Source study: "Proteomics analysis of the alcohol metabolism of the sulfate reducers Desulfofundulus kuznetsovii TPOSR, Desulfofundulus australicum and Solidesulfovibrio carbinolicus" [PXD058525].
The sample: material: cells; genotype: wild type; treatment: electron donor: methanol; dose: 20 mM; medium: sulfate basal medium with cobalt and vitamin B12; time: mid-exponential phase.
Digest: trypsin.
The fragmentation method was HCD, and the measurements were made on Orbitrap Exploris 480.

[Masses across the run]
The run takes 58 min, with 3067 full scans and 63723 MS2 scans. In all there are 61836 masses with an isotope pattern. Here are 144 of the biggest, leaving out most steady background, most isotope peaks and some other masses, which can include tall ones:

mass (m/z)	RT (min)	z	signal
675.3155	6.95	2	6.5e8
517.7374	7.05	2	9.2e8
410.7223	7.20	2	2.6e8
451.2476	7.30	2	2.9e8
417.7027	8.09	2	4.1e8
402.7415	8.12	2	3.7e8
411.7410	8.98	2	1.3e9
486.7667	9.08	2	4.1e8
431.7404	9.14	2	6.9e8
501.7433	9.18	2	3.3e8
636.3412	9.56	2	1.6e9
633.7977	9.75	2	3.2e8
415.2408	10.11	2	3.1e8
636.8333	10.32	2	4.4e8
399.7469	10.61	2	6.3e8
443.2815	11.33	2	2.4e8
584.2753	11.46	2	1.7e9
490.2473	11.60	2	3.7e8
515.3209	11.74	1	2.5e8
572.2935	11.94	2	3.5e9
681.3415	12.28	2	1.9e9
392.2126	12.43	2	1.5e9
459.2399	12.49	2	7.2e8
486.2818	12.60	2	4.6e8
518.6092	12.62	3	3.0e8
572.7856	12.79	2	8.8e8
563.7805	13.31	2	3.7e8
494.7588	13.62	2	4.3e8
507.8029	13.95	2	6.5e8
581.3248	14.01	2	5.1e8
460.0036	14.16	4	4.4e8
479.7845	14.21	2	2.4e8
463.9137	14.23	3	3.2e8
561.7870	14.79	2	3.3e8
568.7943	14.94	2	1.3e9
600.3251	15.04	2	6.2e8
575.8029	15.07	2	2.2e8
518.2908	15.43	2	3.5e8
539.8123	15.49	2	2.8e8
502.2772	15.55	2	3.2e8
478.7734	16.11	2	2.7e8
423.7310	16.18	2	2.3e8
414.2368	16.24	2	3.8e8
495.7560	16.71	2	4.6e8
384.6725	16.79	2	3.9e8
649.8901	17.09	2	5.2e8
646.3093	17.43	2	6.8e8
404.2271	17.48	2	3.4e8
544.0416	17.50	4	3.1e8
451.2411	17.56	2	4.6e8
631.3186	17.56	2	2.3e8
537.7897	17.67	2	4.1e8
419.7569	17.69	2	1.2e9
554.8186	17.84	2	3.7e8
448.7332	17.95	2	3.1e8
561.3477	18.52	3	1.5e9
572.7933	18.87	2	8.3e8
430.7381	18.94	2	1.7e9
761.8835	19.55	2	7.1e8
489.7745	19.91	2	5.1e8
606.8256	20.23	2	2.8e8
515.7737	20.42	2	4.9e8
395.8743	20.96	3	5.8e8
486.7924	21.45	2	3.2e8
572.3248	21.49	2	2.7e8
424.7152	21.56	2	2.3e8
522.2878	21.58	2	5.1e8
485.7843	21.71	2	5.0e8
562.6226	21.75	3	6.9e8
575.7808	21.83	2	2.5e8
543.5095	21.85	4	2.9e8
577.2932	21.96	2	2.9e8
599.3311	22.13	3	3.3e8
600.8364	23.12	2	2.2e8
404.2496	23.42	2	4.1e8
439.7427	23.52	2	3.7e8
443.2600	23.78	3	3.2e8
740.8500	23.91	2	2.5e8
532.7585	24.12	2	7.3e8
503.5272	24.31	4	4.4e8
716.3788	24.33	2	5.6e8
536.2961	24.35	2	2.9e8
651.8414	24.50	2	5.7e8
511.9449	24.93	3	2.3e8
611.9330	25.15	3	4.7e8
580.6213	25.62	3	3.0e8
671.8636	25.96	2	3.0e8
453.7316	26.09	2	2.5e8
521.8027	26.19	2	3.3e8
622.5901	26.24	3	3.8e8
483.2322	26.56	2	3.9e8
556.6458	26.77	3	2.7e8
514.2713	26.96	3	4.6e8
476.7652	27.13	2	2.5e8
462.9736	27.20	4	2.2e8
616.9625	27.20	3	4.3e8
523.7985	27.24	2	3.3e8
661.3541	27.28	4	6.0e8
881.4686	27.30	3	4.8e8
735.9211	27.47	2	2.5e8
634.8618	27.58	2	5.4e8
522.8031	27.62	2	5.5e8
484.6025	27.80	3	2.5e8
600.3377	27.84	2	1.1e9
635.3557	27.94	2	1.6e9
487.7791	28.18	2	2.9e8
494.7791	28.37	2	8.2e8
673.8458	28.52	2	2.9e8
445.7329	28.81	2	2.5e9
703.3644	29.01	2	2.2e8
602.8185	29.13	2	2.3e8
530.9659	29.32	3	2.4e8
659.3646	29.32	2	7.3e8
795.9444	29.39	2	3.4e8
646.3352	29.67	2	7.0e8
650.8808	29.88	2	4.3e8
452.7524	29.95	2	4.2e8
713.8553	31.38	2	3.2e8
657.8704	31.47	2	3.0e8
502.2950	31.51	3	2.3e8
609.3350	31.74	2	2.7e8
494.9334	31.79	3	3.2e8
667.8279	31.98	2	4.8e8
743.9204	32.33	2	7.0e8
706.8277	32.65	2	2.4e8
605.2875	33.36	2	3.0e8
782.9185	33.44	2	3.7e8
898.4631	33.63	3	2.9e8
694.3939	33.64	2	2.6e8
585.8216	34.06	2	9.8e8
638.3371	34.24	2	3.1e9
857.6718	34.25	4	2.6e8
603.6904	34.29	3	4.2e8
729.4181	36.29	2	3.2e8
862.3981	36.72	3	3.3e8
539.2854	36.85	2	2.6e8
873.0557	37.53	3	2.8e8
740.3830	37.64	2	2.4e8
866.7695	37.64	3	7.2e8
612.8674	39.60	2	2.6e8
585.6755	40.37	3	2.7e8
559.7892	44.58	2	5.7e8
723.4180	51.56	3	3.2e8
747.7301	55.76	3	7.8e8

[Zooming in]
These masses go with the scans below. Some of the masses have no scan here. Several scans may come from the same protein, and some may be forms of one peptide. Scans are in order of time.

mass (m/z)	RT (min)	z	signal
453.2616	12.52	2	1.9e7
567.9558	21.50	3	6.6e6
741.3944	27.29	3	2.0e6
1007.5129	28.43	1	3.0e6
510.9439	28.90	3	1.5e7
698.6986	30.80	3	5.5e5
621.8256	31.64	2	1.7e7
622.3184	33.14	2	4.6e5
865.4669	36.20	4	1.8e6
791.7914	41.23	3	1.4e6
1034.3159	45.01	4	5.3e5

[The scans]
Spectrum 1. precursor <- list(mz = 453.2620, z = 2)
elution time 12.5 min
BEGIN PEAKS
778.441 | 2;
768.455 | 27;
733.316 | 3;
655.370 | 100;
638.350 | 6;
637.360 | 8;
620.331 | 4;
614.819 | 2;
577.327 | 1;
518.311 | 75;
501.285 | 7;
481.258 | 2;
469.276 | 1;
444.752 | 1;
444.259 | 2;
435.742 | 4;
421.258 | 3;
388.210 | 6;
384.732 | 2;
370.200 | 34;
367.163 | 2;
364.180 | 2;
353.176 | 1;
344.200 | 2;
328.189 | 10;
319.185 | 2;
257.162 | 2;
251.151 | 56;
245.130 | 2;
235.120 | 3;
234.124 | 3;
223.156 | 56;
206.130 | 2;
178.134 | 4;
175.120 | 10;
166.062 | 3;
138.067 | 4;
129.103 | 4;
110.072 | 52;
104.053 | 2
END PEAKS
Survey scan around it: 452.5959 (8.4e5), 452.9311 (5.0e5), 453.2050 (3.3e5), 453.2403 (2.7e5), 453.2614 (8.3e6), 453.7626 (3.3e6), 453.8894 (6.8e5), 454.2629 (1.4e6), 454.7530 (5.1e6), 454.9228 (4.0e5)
Interpretation: HLHPFVR - 99%
Protein: 3-octaprenyl-4-hydroxybenzoate carboxy-lyase (C3Y92_05150, A0A4P6HHQ7, Solidesulfovibrio carbinolicus)
Assigned peaks:
110.072 H immonium
175.120 y1
223.156 a2
235.120 internal HP
245.130 internal PF
251.151 b2
257.162 y2-NH3
328.189 y5++
344.200 internal PFV
370.200 b3-H2O
384.732 y6++
388.210 b3
421.258 y3
444.259 prec-H2O++
444.752 prec-NH3++
481.258 internal HPFV
501.285 y4-NH3
518.311 y4
638.350 y5-NH3
655.370 y5
768.455 y6

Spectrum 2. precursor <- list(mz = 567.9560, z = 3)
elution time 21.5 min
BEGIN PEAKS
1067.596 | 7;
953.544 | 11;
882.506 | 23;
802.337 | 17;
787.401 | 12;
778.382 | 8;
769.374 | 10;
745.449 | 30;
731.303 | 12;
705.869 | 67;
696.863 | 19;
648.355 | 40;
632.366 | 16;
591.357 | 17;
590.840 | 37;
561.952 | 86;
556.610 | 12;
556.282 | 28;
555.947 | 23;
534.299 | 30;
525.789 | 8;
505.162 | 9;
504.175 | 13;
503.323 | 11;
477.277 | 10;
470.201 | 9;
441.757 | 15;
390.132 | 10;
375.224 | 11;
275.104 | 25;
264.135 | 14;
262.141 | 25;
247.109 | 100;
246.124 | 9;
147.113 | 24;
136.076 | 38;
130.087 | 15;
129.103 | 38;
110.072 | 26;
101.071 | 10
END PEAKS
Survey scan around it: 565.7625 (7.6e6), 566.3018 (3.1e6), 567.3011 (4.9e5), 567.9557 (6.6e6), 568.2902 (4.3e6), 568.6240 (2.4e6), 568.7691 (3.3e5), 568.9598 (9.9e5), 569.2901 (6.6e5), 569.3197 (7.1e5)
Interpretation: QYDDLNAHLEKLDK - 99%
Protein: 3-octaprenyl-4-hydroxybenzoate carboxy-lyase (C3Y92_05150, A0A4P6HHQ7, Solidesulfovibrio carbinolicus)
Assigned peaks:
101.071 a1
110.072 H immonium
129.103 y1-H2O
130.087 y1-NH3
136.076 Y immonium
147.113 y1
262.141 y2
264.135 a2
275.104 b2-NH3
375.224 y3
390.132 b3-NH3
441.757 y7++
470.201 b8-H2O++
477.277 y8++
503.323 y4
504.175 b4-H2O
505.162 b4-NH3
525.789 y9-NH3++
534.299 y9++
561.952 prec-H2O+++
590.840 y10++
632.366 y5
648.355 y11++
696.863 y12-H2O++
705.869 y12++
731.303 b6-H2O
745.449 y6
769.374 b13-H2O++
778.382 b13++
787.401 y13++
802.337 b7-H2O
882.506 y7
953.544 y8
1067.596 y9

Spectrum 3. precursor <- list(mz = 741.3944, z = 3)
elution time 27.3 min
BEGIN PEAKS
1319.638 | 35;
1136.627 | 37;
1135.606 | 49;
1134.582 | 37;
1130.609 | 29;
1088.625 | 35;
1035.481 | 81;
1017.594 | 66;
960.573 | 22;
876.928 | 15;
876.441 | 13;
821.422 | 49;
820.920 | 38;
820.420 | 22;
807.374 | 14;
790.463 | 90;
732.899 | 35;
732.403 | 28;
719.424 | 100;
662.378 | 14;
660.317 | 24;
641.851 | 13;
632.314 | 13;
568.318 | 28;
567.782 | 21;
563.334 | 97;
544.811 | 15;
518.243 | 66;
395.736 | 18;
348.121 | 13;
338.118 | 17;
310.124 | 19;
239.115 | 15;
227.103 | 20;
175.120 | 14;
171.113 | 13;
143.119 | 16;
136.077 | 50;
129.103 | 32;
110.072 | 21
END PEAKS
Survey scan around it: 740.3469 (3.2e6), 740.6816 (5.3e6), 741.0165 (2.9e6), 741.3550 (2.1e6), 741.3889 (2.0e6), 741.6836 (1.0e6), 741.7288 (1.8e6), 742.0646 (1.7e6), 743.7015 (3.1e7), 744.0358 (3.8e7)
Interpretation: TPEHLNDLDVAGGLAGVPYRK - 90%
Protein: 3-octaprenyl-4-hydroxybenzoate carboxy-lyase (C3Y92_05150, A0A4P6HHQ7, Solidesulfovibrio carbinolicus)
Assigned peaks:
110.072 H immonium
129.103 y1-H2O
136.077 Y immonium
171.113 a2
227.103 internal PE
395.736 y7++
518.243 b9++
544.811 y11++
563.334 y4
567.782 b10++
660.317 b13++
719.424 y6
790.463 y7
807.374 b7
821.422 b17-H2O++
960.573 y9
1017.594 y10
1035.481 b9
1088.625 y11
1319.638 b13

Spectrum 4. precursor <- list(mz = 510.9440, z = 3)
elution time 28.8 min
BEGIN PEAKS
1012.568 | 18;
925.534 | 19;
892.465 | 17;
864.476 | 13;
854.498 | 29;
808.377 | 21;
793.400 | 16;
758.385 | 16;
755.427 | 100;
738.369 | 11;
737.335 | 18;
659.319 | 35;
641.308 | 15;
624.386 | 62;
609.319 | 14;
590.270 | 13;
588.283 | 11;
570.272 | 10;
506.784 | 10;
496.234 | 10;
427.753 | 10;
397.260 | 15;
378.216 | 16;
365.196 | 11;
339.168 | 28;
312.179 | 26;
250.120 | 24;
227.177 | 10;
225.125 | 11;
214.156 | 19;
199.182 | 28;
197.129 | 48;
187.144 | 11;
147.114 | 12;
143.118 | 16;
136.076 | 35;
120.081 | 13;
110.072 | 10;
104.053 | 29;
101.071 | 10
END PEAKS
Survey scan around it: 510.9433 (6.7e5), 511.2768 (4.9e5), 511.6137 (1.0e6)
Interpretation: QLNYSAVMLNHLK - 99%
Protein: 3-octaprenyl-4-hydroxybenzoate carboxy-lyase (C3Y92_05150, A0A4P6HHQ7, Solidesulfovibrio carbinolicus)
Assigned peaks:
101.071 a1
104.053 M immonium
110.072 H immonium
136.076 Y immonium
147.114 y1
214.156 a2
225.125 b2-NH3
339.168 b3-NH3
365.196 internal LNH
378.216 y6++
397.260 y3
427.753 y7++
496.234 internal MLNH
506.784 y9++
588.283 b5-H2O
624.386 y5
659.319 b6-H2O
755.427 y6
758.385 b7-H2O
854.498 y7
925.534 y8
1012.568 y9

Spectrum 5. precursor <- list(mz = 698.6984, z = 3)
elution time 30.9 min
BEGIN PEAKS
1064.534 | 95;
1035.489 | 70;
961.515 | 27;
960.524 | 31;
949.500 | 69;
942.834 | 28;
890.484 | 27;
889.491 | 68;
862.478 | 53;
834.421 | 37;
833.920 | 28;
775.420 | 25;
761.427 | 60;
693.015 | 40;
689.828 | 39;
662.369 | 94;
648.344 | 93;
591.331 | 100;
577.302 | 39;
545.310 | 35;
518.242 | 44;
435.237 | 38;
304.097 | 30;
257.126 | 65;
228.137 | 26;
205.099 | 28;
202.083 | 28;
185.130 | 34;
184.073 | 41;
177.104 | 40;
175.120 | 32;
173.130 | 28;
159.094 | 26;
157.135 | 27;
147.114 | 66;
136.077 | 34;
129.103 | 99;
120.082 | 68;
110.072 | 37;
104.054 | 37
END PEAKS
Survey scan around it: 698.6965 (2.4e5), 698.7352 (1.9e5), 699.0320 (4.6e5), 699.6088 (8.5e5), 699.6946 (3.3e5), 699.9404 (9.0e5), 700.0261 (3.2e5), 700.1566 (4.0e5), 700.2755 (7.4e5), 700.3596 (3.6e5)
Relative to scan 3, this peptide measures about 128.09 Da lighter. The peaks in common include that scan's b9 and b9++. Moved by the same mass: scan 3's y4 to 435.237 (y3 here), y6 to 591.331 (y5 here), y7 to 662.369 (y6 here), y10 to 889.491 (y9 here), y11 to 960.524 (y10 here).
Interpretation: TPEHLNDLDVAGGLAGVPYR - 90%
Protein: 3-octaprenyl-4-hydroxybenzoate carboxy-lyase (C3Y92_05150, A0A4P6HHQ7, Solidesulfovibrio carbinolicus)
Assigned peaks:
110.072 H immonium
136.077 Y immonium
175.120 y1
228.137 internal VAG
435.237 y3
518.242 b9++
591.331 y5
662.369 y6
693.015 prec-NH3+++
889.491 y9
960.524 y10
1035.489 b9

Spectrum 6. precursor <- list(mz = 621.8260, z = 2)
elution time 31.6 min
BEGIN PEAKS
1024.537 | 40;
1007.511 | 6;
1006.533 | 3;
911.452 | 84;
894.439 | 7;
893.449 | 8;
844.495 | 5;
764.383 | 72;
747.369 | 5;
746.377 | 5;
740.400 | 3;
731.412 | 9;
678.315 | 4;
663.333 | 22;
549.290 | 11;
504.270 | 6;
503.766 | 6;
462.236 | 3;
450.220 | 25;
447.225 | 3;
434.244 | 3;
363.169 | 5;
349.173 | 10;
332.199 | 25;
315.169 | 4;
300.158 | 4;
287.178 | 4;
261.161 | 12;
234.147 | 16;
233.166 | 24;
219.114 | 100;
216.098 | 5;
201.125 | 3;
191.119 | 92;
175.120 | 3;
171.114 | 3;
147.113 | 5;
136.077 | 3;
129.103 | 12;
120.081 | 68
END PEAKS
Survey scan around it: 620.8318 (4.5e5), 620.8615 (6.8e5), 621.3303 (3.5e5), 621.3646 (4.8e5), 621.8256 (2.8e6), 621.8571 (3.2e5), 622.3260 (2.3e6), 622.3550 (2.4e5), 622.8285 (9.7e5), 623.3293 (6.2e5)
Interpretation: AFLFTNVTDSK - 99%
Protein: 3-octaprenyl-4-hydroxybenzoate carboxy-lyase (C3Y92_05150, A0A4P6HHQ7, Solidesulfovibrio carbinolicus)
Assigned peaks:
120.081 F immonium
129.103 y1-H2O
147.113 y1
191.119 a2
201.125 internal VT
216.098 internal TN
219.114 b2
233.166 internal FL-CO
234.147 y2
261.161 internal FL
315.169 internal TNV
332.199 b3
349.173 y3
363.169 internal FTN
447.225 y8-H2O++
450.220 y4
462.236 internal FTNV
503.766 y9-H2O++
504.270 y9-H2O++ isotope
549.290 y5
663.333 y6
746.377 y7-H2O
764.383 y7
893.449 y8-H2O
911.452 y8
1006.533 y9-H2O
1007.511 y9-NH3
1024.537 y9

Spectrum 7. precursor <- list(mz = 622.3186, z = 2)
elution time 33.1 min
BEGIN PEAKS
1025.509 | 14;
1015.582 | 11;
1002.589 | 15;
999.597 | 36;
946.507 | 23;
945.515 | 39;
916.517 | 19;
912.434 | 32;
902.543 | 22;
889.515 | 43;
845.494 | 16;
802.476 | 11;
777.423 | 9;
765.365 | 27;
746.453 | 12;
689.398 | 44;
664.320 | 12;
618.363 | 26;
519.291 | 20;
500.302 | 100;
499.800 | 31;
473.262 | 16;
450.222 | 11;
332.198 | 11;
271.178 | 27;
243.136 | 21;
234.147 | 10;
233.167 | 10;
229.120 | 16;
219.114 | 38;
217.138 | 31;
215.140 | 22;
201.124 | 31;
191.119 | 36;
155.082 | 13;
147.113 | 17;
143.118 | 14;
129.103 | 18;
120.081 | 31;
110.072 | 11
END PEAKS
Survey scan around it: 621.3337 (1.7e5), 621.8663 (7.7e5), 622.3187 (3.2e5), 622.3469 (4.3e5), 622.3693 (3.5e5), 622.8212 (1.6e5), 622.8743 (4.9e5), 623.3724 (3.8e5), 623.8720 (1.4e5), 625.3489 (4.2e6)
Against scan 6, the neutral mass is about 0.99 Da heavier. Recurring here: that scan's b2, b3, y1, y2 and y4. Moved by the same mass: that scan's y6 to 664.320, y7 to 765.365, y8 to 912.434, y9 to 1025.509.
Interpretation: AFLFTN[Deamidated]VTDSK - 95%
Protein: 3-octaprenyl-4-hydroxybenzoate carboxy-lyase (C3Y92_05150, A0A4P6HHQ7, Solidesulfovibrio carbinolicus)
Assigned peaks:
120.081 F immonium
129.103 y1-H2O
147.113 y1
191.119 a2
219.114 b2
234.147 y2
332.198 b3
450.222 y4
664.320 y6
765.365 y7
912.434 y8
1025.509 y9

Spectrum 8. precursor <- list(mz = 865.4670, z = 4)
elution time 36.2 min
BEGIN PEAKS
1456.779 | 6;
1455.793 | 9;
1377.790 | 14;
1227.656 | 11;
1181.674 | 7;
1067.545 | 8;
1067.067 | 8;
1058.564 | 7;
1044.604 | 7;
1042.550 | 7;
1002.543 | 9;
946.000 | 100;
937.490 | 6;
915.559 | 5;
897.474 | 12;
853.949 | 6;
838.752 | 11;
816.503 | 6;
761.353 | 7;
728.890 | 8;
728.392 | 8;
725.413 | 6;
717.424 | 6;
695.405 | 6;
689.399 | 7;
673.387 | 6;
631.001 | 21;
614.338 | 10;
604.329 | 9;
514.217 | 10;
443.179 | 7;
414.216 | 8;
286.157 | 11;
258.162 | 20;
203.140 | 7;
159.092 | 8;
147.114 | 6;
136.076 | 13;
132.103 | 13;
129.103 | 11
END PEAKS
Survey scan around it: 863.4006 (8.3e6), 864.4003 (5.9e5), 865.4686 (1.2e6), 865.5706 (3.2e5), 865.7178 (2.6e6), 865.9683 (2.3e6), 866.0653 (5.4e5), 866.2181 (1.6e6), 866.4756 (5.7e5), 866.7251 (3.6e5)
Interpretation: WVQAFEKPVAAVEIPSEEAPVHEVVLTGDALK - 99%
Protein: 3-octaprenyl-4-hydroxybenzoate carboxy-lyase (C3Y92_05150, A0A4P6HHQ7, Solidesulfovibrio carbinolicus)
Assigned peaks:
129.103 y1-H2O
147.114 y1
159.092 W immonium
258.162 a2
286.157 b2
414.216 b3
443.179 internal PSEE
514.217 internal PSEEA
604.329 y6
614.338 b11++
631.001 y18+++
689.399 y13++
717.424 y7
728.392 b13++
728.890 b13++ isotope
761.353 b6
816.503 y8
853.949 y16++
897.474 y17++
915.559 y9
937.490 y18-NH3++
946.000 y18++
1002.543 y19++
1044.604 y10
1058.564 y30+++
1067.067 y20++
1181.674 y11
1227.656 b11
1377.790 y13
1455.793 b13

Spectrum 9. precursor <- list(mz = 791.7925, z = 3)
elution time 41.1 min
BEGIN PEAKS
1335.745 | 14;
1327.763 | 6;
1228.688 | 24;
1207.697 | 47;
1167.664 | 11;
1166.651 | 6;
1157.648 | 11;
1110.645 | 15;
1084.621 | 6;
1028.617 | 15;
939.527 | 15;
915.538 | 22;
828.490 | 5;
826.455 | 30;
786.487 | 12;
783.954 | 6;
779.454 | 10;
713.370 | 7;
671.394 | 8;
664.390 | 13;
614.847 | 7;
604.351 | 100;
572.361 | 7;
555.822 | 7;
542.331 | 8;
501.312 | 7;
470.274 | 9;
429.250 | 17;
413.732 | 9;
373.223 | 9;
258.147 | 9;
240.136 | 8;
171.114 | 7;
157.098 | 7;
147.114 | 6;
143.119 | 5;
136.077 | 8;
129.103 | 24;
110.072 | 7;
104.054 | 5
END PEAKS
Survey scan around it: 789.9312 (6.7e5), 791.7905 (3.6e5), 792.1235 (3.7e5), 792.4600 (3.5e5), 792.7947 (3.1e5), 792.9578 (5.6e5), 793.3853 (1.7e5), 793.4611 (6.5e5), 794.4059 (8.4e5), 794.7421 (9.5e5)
Interpretation: GEKMPVALIVGAPPMLQVIGPQK - 90%
Protein: 3-octaprenyl-4-hydroxybenzoate carboxy-lyase (C3Y92_05150, A0A4P6HHQ7, Solidesulfovibrio carbinolicus)
Assigned peaks:
104.054 M immonium
129.103 y1-H2O
143.119 internal VA-CO
147.114 y1
157.098 internal VG
171.114 internal VA
258.147 y2-NH3
413.732 b8++
429.250 y4
470.274 b9++
542.331 y5
555.822 y10++
604.351 y11++
713.370 b7
826.455 b8
939.527 b9
1110.645 y10
1166.651 b12
1207.697 y11
1335.745 y13

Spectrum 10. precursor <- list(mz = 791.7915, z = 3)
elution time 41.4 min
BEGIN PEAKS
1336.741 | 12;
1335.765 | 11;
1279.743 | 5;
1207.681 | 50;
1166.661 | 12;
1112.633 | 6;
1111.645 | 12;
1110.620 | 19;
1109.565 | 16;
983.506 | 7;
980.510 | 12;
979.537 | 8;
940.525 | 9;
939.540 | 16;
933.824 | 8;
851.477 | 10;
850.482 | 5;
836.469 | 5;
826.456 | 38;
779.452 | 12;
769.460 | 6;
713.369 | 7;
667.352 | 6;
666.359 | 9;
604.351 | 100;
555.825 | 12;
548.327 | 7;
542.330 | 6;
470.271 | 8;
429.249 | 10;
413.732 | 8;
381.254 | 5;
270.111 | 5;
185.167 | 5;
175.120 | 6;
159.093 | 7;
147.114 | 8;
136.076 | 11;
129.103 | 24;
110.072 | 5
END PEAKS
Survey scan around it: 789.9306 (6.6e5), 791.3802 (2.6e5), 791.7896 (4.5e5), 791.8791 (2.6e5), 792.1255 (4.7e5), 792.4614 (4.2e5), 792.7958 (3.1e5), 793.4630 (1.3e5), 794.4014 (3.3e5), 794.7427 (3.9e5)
Same precursor as scan 9 and at about the same time. The peaks in common include that scan's y1, y4, y5, y10, y10++, y11, y11++ and y13.
Interpretation: GEKMPVALIVGAPPMLQVIGPQK - 90%
Protein: 3-octaprenyl-4-hydroxybenzoate carboxy-lyase (C3Y92_05150, A0A4P6HHQ7, Solidesulfovibrio carbinolicus)
Assigned peaks:
129.103 y1-H2O
147.114 y1
381.254 internal PVAL
413.732 b8++
429.249 y4
470.271 b9++
542.330 y5
548.327 b11++
555.825 y10++
604.351 y11++
713.369 b7
769.460 y7
826.456 b8
939.540 b9
1110.620 y10
1166.661 b12
1207.681 y11
1335.765 y13

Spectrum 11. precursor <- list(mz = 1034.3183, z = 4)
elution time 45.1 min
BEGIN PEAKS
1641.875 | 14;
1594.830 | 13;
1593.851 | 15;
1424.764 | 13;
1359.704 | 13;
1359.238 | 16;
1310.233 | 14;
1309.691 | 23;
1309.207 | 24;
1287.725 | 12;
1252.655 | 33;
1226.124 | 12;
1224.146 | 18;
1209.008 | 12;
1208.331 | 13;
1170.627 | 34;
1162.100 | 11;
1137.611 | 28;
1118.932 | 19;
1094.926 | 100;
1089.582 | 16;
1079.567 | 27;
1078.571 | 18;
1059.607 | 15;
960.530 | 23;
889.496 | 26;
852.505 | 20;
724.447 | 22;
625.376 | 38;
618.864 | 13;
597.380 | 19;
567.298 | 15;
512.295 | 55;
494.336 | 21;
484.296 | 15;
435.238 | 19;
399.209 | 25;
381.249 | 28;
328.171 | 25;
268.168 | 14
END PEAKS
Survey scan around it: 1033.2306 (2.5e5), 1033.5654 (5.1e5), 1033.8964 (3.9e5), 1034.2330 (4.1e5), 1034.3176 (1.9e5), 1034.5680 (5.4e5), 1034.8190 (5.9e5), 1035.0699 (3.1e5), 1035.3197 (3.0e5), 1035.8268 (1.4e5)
Against scan 5, this peptide measures about 2040.17 Da heavier. Recurring here: scan 5's y3, y9 and y10.
Interpretation: MPVALIVGAPPMLQVIGPQKTPEHLNDLDVAGGLAGVPYR - 90%
Protein: 3-octaprenyl-4-hydroxybenzoate carboxy-lyase (C3Y92_05150, A0A4P6HHQ7, Solidesulfovibrio carbinolicus)
Assigned peaks:
268.168 internal PVA
328.171 b3
399.209 b4
435.238 y3
484.296 a5
494.336 internal PVALI
512.295 b5
567.298 internal PPMLQ
597.380 a6
625.376 b6
724.447 b7
852.505 b9
889.496 y9
960.530 y10
1059.607 y11
1094.926 y31+++
1137.611 y33+++
1170.627 y34+++
1208.331 y35+++
1224.146 y23++
1252.655 y24++
1287.725 y13
1309.207 y25++
1641.875 y31++

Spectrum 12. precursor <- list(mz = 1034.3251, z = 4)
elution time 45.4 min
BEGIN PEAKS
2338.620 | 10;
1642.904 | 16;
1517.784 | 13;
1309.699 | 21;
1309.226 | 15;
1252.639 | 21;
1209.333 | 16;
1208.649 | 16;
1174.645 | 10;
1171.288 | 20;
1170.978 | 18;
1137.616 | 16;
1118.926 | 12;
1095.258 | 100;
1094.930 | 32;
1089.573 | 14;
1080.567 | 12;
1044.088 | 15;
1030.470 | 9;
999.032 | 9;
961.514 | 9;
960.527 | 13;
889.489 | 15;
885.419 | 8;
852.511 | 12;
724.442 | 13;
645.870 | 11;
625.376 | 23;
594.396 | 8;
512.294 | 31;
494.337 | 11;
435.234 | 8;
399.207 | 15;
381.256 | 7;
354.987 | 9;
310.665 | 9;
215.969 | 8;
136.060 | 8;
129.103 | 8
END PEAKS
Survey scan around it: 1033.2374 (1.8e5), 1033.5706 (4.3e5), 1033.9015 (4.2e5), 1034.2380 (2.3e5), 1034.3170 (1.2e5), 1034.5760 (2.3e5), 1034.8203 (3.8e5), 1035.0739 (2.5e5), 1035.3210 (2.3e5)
Same precursor as scan 11 and at about the same time. Recurring here: scan 11's b7, b9, y3, y9, y10, y24++, y31+++ and y33+++.
Interpretation: MPVALIVGAPPMLQVIGPQKTPEHLNDLDVAGGLAGVPYR - 90%
Protein: 3-octaprenyl-4-hydroxybenzoate carboxy-lyase (C3Y92_05150, A0A4P6HHQ7, Solidesulfovibrio carbinolicus)
Assigned peaks:
399.207 b4
435.234 y3
494.337 internal PVALI
512.294 b5
625.376 b6
724.442 b7
852.511 b9
889.489 y9
960.527 y10
1094.930 y31+++
1095.258 y31+++ isotope
1137.616 y33+++
1174.645 y12
1252.639 y24++
1642.904 b32-H2O++

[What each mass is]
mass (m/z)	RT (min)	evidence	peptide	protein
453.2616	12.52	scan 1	HLHPFVR	3-octaprenyl-4-hydroxybenzoate carboxy-lyase (A0A4P6HHQ7)
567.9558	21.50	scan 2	QYDDLNAHLEKLDK	3-octaprenyl-4-hydroxybenzoate carboxy-lyase (A0A4P6HHQ7)
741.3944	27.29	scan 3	TPEHLNDLDVAGGLAGVPYRK	3-octaprenyl-4-hydroxybenzoate carboxy-lyase (A0A4P6HHQ7)
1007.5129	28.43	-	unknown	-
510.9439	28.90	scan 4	QLNYSAVMLNHLK	3-octaprenyl-4-hydroxybenzoate carboxy-lyase (A0A4P6HHQ7)
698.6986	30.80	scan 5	TPEHLNDLDVAGGLAGVPYR	3-octaprenyl-4-hydroxybenzoate carboxy-lyase (A0A4P6HHQ7)
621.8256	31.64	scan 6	AFLFTNVTDSK	3-octaprenyl-4-hydroxybenzoate carboxy-lyase (A0A4P6HHQ7)
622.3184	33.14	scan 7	AFLFTN[Deamidated]VTDSK	3-octaprenyl-4-hydroxybenzoate carboxy-lyase (A0A4P6HHQ7)
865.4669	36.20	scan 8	WVQAFEKPVAAVEIPSEEAPVHEVVLTGDALK	3-octaprenyl-4-hydroxybenzoate carboxy-lyase (A0A4P6HHQ7)
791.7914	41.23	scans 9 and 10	GEKMPVALIVGAPPMLQVIGPQK	3-octaprenyl-4-hydroxybenzoate carboxy-lyase (A0A4P6HHQ7)
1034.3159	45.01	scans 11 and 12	MPVALIVGAPPMLQVIGPQKTPEHLNDLDVAGGLAGVPYR	3-octaprenyl-4-hydroxybenzoate carboxy-lyase (A0A4P6HHQ7)

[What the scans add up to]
- Scans 1, 2, 3, 4, 5, 6, 7, 8, 9, 10, 11 and 12: 9 peptides of 3-octaprenyl-4-hydroxybenzoate carboxy-lyase (C3Y92_05150, A0A4P6HHQ7, Solidesulfovibrio carbinolicus). These scans cover residues 8-21, 37-43, 61-71, 117-148, 226-269 and 348-360 of its 587 residues.